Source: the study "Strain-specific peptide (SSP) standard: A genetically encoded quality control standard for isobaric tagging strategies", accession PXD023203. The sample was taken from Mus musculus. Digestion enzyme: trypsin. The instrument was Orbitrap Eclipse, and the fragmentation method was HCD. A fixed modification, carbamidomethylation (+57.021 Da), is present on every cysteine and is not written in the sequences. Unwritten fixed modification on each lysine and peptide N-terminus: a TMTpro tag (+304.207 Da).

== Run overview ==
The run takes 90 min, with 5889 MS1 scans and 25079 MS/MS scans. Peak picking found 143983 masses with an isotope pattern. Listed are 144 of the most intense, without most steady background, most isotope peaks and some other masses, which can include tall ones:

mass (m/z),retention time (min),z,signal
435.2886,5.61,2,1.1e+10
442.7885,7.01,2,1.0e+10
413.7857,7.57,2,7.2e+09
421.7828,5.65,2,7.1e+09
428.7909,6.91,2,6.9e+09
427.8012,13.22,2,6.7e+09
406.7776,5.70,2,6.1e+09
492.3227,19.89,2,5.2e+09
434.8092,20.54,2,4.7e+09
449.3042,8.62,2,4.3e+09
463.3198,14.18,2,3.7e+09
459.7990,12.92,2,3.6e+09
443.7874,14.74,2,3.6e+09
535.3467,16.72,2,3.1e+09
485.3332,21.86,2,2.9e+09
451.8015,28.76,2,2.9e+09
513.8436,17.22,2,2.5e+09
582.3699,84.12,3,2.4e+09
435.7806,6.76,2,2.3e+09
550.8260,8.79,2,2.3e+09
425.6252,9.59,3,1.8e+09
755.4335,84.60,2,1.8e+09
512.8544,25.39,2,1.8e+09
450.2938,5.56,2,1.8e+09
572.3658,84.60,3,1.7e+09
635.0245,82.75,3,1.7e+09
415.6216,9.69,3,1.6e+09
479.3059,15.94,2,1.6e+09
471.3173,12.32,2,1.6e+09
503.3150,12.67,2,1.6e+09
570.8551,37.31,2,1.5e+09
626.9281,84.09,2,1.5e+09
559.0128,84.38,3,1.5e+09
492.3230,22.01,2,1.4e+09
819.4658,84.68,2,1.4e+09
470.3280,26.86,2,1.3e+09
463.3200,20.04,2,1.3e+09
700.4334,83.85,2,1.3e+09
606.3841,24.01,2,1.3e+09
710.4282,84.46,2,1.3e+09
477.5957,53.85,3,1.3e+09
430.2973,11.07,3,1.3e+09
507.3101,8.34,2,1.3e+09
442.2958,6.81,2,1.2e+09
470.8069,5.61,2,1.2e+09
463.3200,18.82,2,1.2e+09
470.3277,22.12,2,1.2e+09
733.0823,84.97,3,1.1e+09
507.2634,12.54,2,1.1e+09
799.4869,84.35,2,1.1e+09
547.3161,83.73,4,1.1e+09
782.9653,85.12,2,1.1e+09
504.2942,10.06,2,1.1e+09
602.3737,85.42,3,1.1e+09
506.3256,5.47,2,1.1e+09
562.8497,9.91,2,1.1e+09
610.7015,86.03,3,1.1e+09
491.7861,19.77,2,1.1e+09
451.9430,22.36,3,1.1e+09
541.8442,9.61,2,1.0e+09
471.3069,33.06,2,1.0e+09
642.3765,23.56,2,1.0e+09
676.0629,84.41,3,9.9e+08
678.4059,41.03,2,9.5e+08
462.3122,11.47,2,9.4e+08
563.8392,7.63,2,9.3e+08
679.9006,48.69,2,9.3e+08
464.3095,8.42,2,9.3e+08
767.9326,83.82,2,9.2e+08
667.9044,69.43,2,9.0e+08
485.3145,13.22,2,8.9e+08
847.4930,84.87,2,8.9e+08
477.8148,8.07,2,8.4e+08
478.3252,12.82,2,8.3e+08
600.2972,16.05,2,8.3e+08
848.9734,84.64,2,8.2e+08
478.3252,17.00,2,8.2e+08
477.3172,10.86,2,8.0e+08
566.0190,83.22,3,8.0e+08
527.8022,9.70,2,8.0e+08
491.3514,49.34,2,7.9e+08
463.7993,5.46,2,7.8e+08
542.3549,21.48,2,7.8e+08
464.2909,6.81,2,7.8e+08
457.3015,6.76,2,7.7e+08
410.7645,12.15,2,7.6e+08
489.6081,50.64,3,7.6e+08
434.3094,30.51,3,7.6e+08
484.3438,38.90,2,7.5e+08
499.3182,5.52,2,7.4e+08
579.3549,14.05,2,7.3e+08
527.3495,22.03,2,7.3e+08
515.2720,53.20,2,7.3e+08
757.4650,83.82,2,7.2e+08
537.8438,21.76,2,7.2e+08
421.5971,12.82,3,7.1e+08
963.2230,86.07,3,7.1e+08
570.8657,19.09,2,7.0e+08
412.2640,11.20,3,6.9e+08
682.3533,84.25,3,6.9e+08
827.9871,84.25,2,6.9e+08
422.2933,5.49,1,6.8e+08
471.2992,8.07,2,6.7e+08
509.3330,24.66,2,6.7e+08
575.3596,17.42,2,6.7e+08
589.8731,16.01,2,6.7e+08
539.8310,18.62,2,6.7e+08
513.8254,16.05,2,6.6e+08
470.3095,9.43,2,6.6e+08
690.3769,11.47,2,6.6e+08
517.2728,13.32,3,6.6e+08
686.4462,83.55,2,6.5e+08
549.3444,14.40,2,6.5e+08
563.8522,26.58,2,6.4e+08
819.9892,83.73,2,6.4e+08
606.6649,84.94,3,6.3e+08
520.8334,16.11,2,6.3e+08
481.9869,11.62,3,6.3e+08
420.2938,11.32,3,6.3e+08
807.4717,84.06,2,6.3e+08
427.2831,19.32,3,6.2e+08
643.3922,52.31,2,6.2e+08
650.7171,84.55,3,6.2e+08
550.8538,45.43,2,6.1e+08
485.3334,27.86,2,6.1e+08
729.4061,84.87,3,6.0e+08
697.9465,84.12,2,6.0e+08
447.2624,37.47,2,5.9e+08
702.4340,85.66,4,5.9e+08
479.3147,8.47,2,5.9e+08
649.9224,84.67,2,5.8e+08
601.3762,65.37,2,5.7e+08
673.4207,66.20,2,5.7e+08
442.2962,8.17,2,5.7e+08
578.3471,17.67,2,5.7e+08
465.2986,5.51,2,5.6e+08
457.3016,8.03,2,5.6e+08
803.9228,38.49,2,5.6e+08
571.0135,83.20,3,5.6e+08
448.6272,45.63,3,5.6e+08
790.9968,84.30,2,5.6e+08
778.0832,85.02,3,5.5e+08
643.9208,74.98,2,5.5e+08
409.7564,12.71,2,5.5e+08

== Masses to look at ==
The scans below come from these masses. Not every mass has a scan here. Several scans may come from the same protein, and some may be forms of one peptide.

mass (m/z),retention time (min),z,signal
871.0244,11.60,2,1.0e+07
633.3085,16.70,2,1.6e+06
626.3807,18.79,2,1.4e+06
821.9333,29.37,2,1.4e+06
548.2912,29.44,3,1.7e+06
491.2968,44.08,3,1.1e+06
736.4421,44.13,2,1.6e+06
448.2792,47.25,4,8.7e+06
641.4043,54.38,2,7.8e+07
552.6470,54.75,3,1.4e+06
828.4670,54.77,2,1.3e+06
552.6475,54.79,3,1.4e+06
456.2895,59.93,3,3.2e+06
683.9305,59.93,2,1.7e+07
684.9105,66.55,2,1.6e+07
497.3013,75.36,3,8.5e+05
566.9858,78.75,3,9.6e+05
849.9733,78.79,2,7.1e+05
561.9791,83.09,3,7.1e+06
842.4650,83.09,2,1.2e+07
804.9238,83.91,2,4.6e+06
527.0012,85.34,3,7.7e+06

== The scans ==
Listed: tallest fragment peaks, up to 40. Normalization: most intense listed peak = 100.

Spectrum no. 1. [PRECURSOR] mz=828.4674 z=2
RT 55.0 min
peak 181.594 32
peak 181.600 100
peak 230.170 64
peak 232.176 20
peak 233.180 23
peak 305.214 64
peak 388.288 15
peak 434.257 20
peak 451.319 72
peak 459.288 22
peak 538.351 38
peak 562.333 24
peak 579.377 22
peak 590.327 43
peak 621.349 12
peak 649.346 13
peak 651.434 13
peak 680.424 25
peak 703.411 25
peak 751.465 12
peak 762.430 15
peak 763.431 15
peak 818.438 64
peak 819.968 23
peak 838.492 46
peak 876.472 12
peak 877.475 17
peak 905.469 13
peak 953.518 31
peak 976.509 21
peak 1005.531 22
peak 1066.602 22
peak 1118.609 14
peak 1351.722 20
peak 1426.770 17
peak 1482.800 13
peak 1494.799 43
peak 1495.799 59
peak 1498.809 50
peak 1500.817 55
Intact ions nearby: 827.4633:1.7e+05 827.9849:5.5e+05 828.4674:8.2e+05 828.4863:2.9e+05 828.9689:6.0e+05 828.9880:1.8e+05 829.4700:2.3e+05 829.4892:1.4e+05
Best match: PGMIDSATQK
Conf.: 0.99
Other contenders: none
Protein: Fibrinogen gamma chain (Fgg, Q8VCM7)
Annotation: 305.214 tag ion | 451.319 y(1) | 459.288 b(2) | 562.333 a(3) | 579.377 y(2) | 590.327 b(3) | 680.424 y(3) | 703.411 b(4) | 751.465 y(4) | 818.438 b(5) | 838.492 y(5) | 877.475 a(6) | 905.469 b(6) | 953.518 y(6) | 976.509 b(7) | 1066.602 y(7)

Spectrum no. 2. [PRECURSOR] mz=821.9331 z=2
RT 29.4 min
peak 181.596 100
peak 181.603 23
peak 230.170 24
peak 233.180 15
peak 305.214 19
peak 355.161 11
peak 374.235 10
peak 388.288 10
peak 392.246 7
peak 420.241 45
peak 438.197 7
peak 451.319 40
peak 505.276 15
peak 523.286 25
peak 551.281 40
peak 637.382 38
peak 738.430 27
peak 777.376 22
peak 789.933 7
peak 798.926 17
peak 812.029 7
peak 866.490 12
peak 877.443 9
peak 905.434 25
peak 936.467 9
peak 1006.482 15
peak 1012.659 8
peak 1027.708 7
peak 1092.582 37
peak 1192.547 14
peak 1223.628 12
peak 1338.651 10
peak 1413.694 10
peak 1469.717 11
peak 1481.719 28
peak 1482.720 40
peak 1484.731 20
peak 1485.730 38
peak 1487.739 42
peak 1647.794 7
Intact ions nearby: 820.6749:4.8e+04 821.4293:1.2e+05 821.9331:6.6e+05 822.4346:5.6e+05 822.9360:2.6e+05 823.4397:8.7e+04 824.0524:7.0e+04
Best match: S(+27.99)MPEQTGEK
Conf.: 0.90
Other contenders: none
Protein: Large ribosomal subunit protein eL30 (Rpl30, P62889)
Annotation: 305.214 tag ion | 355.161 int PEQ | 392.246 a(1) | 420.241 b(1) | 451.319 y(1) | 523.286 a(2) | 551.281 b(2) | 637.382 y(3) | 738.430 y(4) | 777.376 b(4) | 866.490 y(5) | 877.443 a(5) | 905.434 b(5) | 1006.482 b(6) | 1092.582 y(7) | 1192.547 b(8) | 1223.628 y(8)

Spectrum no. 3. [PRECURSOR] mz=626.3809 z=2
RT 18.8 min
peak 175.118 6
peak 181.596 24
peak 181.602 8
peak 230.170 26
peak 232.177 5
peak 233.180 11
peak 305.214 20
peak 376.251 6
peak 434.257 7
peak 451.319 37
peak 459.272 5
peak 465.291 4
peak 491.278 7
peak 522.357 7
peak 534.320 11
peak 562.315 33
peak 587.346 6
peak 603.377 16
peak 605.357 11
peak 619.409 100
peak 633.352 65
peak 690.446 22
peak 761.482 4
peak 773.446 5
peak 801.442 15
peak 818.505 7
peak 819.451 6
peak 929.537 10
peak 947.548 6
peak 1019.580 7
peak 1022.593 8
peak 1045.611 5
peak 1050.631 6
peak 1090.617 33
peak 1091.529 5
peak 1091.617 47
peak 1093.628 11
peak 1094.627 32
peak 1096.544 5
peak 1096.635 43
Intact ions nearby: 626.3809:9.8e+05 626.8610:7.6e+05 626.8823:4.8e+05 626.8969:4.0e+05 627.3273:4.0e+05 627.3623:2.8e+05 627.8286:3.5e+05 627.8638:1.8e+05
Best match: T(+27.99)GAAPAK
Conf.: 0.90
Other contenders: none
Protein: Dihydrolipoyllysine-residue succinyltransferase component of 2-oxoglutarate dehydrogenase complex, mitochondrial (Dlst, Q9D2G2)
Annotation: 305.214 tag ion | 434.257 b(1) | 451.319 y(1) | 491.278 b(2) | 522.357 y(2) | 534.320 a(3) | 562.315 b(3) | 605.357 a(4) | 619.409 y(3) | 633.352 b(4) | 690.446 y(4) | 761.482 y(5) | 773.446 a(6) | 801.442 b(6) | 818.505 y(6)

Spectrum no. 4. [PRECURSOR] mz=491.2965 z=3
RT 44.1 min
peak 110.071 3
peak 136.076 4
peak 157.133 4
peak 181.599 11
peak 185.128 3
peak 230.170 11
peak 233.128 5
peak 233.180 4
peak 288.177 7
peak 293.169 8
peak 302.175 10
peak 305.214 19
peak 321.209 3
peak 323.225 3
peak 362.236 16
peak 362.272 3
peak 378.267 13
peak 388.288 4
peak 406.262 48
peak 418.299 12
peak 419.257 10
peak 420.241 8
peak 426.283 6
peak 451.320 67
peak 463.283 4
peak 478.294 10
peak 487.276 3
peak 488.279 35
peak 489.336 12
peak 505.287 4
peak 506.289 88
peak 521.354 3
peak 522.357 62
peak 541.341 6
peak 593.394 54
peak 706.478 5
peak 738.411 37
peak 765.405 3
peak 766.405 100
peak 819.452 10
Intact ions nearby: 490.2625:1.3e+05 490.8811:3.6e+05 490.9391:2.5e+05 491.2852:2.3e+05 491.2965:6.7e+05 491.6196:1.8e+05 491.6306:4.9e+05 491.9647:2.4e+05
Best match: GGSPYIAAK
Conf.: 0.99
Other contenders: none
Protein: Mitochondrial import inner membrane translocase subunit TIM14 (Dnajc19, Q9CQV7)
Annotation: 136.076 imm(Y) | 157.133 int IA-CO | 185.128 int IA | 305.214 tag ion | 362.236 b(1) | 419.257 b(2) | 451.320 y(1) | 478.294 a(3) | 488.279 b(3)-H2O | 506.289 b(3) | 522.357 y(2) | 593.394 y(3) | 706.478 y(4) | 738.411 a(5) | 766.405 b(5)

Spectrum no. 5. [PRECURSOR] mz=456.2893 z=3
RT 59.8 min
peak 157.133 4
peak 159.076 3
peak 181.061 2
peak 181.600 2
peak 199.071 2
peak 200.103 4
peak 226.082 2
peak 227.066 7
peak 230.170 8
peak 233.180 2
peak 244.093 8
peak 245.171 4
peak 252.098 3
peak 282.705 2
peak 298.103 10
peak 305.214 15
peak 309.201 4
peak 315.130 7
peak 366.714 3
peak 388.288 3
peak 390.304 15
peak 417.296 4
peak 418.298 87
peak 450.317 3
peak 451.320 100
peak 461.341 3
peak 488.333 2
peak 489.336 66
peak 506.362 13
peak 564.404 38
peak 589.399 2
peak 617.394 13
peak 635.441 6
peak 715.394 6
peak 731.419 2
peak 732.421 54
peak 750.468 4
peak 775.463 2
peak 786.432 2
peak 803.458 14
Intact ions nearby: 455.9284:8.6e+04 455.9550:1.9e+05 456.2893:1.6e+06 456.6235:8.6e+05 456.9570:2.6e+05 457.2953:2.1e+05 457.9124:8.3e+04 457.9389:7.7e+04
Best match: LAQDALK
Conf.: 0.98
Other contenders: none
Protein: Cytochrome P450 1A2 (Cyp1a2, P00186) (or a close relative)
Annotation: 200.103 int AQ | 244.093 int QD | 282.705 y(2)^2 | 305.214 tag ion | 315.130 int AQD | 390.304 a(1) | 418.298 b(1) | 451.320 y(1) | 461.341 a(2) | 489.336 b(2) | 564.404 y(2) | 589.399 a(3) | 617.394 b(3) | 635.441 y(3) | 715.394 b(4)-NH3 | 732.421 b(4) | 750.468 y(4) | 775.463 a(5) | 786.432 b(5)-NH3 | 803.458 b(5)

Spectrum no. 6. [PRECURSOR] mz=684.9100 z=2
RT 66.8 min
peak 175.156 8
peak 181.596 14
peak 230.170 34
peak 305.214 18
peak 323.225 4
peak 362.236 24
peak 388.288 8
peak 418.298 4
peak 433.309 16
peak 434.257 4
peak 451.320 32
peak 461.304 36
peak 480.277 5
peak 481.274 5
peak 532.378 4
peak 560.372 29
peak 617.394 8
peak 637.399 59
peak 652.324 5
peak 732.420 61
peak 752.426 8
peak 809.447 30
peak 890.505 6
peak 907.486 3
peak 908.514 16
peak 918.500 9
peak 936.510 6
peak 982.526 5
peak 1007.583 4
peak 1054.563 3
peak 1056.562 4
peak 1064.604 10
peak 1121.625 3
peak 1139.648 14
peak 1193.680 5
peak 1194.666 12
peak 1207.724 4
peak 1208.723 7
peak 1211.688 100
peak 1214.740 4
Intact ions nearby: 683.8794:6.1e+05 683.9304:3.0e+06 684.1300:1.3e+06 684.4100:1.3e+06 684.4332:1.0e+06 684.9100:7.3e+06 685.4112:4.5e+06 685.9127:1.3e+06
Best match: GVVGDWK
Conf.: 0.99
Other contenders: none
Protein: a variant or close relative of Amine sulfotransferase (Sult3a1, O35403)
Annotation: 305.214 tag ion | 362.236 b(1) | 433.309 a(2) | 451.320 y(1) | 461.304 b(2) | 532.378 a(3) | 560.372 b(3) | 617.394 b(4) | 637.399 y(2) | 732.420 b(5) | 752.426 y(3) | 809.447 y(4) | 890.505 y(5)-H2O | 908.514 y(5) | 918.500 b(6) | 1007.583 y(6)

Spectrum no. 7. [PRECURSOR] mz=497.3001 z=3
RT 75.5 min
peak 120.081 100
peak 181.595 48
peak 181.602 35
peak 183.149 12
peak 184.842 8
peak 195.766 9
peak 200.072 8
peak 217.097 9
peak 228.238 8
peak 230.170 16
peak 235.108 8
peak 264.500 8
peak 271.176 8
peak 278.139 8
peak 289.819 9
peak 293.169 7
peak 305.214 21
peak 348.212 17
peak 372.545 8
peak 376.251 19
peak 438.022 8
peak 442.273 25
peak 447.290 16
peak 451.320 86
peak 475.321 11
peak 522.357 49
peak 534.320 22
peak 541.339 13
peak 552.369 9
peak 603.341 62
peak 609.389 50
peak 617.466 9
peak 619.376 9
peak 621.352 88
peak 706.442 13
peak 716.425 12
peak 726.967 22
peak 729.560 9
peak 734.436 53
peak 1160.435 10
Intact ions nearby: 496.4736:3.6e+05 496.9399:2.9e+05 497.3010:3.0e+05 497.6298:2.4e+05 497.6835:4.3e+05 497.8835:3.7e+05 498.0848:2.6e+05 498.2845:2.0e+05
Best match: AASSLFSAK
Conf.: 0.99
Other contenders: none
Protein: Nuclear pore complex protein Nup50 (Nup50, Q9JIH2)
Annotation: 120.081 imm(F) | 217.097 int FS-H2O | 235.108 int FS | 305.214 tag ion | 376.251 b(1) | 447.290 b(2) | 451.320 y(1) | 522.357 y(2) | 534.320 b(3) | 603.341 b(4)-H2O | 609.389 y(3) | 621.352 b(4) | 706.442 a(5) | 716.425 b(5)-H2O | 734.436 b(5)

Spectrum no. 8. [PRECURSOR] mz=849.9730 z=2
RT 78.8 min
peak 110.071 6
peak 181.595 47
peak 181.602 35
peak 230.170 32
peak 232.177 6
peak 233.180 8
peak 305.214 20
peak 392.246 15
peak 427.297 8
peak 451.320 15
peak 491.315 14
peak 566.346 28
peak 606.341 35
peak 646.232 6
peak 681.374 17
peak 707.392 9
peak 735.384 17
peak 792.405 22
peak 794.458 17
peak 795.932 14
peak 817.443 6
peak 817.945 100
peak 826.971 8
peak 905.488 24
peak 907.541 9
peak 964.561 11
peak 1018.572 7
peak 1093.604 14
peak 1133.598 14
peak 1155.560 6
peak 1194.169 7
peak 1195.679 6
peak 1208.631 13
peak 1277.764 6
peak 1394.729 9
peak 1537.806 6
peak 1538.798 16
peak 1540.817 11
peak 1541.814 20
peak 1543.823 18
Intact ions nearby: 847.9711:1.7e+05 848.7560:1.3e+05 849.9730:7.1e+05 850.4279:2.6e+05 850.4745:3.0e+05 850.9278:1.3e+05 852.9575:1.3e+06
Best match: SVDEGLLDS(+27.99)K
Conf.: 0.90
Other contenders: none
Protein: Guanidino acid hydrolase, mitochondrial (Agmat, A2AS89)
Annotation: 305.214 tag ion | 392.246 b(1) | 451.320 y(1) | 491.315 b(2) | 566.346 y(2) | 606.341 b(3) | 681.374 y(3) | 707.392 a(4) | 735.384 b(4) | 792.405 b(5) | 794.458 y(4) | 905.488 b(6) | 907.541 y(5) | 964.561 y(6) | 1018.572 b(7) | 1093.604 y(7) | 1133.598 b(8) | 1208.631 y(8)

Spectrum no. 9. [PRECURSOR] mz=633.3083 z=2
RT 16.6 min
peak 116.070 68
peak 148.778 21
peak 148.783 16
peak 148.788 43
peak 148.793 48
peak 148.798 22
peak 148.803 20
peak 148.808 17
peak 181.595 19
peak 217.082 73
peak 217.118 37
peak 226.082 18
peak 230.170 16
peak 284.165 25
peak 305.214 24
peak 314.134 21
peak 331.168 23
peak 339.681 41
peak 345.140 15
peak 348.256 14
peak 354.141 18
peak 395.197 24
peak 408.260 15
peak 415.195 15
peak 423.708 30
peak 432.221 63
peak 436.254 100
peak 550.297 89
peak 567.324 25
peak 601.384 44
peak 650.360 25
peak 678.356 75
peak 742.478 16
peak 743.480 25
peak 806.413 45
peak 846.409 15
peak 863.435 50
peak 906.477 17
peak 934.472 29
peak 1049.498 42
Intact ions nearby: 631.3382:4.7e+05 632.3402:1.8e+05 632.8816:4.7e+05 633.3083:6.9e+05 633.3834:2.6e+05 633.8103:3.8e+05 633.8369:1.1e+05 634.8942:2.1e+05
Best match: MNQQGADTP
Conf.: 0.99
Other contenders: none
Protein: SEC14-like protein 2 (Sec14l2, Q99J08)
Annotation: 116.070 y(1) | 217.082 int DT | 217.118 y(2) | 305.214 tag ion | 314.134 y(3)-H2O | 345.140 int GADT | 408.260 a(1) | 436.254 b(1) | 550.297 b(2) | 650.360 a(3) | 678.356 b(3) | 806.413 b(4) | 846.409 b(5)-NH3 | 863.435 b(5) | 906.477 a(6) | 934.472 b(6) | 1049.498 b(7)

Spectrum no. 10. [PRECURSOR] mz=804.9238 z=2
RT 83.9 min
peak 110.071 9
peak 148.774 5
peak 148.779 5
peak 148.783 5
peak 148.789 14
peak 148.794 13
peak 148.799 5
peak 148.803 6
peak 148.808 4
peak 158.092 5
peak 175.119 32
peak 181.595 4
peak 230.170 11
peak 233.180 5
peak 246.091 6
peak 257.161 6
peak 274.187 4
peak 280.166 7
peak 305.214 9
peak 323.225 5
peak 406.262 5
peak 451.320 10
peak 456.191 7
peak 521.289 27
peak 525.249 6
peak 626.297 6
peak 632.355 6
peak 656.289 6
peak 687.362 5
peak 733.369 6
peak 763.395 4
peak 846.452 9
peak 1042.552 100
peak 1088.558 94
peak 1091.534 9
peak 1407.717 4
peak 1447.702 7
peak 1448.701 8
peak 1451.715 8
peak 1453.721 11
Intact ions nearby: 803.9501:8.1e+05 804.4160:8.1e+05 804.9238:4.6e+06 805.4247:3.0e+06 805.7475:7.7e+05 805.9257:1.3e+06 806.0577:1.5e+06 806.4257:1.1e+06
Best match: TDPS(+27.99)IMGGMIVR
Conf.: 0.85
Other contenders: none
Protein: ATP synthase peripheral stalk subunit OSCP, mitochondrial (Atp5po, Q9DB20)
Annotation: 158.092 y(1)-NH3 | 175.119 y(1) | 246.091 int MGG | 257.161 y(2)-NH3 | 274.187 y(2) | 305.214 tag ion | 406.262 b(1) | 521.289 b(2) | 632.355 y(6) | 733.369 b(4) | 763.395 y(7) | 846.452 b(5) | 1088.558 y(10) | 1091.534 b(8)

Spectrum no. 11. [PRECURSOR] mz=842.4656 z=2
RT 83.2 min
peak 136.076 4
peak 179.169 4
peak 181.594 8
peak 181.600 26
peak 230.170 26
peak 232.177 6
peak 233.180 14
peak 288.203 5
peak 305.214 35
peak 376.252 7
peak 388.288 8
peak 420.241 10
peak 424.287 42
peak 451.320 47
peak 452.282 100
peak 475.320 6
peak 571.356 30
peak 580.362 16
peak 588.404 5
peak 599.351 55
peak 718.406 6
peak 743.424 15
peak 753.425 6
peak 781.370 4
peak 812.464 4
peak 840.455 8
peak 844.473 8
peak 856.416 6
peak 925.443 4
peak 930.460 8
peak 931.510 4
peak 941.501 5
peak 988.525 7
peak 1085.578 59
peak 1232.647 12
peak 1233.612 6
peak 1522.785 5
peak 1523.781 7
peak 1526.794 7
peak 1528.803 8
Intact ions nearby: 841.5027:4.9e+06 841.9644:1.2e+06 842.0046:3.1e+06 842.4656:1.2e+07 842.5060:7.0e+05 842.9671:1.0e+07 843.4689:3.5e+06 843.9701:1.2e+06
Best match: FFPGSTYEK
Conf.: 0.99
Other contenders: none
Protein: UDP-glucuronosyltransferase (Ugt2b34, Q8K154)
Annotation: 136.076 imm(Y) | 305.214 tag ion | 424.287 a(1) | 451.320 y(1) | 452.282 b(1) | 571.356 a(2) | 580.362 y(2) | 599.351 b(2) | 743.424 y(3) | 753.425 b(4) | 812.464 a(5) | 840.455 b(5) | 844.473 y(4) | 931.510 y(5) | 941.501 b(6) | 988.525 y(6) | 1085.578 y(7) | 1232.647 y(8) | 1233.612 b(8)

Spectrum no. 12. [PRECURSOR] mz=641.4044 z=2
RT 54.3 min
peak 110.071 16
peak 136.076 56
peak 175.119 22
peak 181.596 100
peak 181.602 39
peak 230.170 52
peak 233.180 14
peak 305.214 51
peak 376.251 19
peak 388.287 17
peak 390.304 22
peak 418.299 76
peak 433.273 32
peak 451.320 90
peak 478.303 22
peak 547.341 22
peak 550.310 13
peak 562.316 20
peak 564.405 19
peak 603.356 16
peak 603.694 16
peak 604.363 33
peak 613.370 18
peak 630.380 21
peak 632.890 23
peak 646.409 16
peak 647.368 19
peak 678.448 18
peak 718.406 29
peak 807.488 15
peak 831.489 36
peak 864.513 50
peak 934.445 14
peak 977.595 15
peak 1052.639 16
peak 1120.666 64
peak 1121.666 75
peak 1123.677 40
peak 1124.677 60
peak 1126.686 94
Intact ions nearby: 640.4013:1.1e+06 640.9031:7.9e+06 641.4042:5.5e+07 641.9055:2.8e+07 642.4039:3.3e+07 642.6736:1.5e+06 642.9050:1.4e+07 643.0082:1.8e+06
Best match: unidentified

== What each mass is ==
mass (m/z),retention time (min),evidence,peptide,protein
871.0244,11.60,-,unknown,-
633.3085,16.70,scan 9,MNQQGADTP,Sec14l2
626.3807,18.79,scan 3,T(+27.99)GAAPAK,Dlst
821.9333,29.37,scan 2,S(+27.99)MPEQTGEK,Rpl30
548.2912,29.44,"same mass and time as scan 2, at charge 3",S(+27.99)MPEQTGEK,Rpl30
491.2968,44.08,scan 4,GGSPYIAAK,Dnajc19
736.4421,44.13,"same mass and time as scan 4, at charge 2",GGSPYIAAK,Dnajc19
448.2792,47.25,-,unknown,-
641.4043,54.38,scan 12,unknown,-
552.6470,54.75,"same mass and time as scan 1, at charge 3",PGMIDSATQK,Fgg
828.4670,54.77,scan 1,PGMIDSATQK,Fgg
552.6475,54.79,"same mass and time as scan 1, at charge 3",PGMIDSATQK,Fgg
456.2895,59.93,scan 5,LAQDALK,Cyp1a2 (or a close relative)
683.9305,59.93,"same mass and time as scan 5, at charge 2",LAQDALK,Cyp1a2 (or a close relative)
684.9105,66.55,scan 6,GVVGDWK,a variant or close relative of Sult3a1
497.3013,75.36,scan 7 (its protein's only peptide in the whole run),AASSLFSAK,Nup50 (rests on one peptide)
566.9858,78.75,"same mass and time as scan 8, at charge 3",SVDEGLLDS(+27.99)K,Agmat
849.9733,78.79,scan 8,SVDEGLLDS(+27.99)K,Agmat
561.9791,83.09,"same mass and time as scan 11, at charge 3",FFPGSTYEK,Ugt2b34
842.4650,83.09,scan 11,FFPGSTYEK,Ugt2b34
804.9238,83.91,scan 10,TDPS(+27.99)IMGGMIVR,Atp5po
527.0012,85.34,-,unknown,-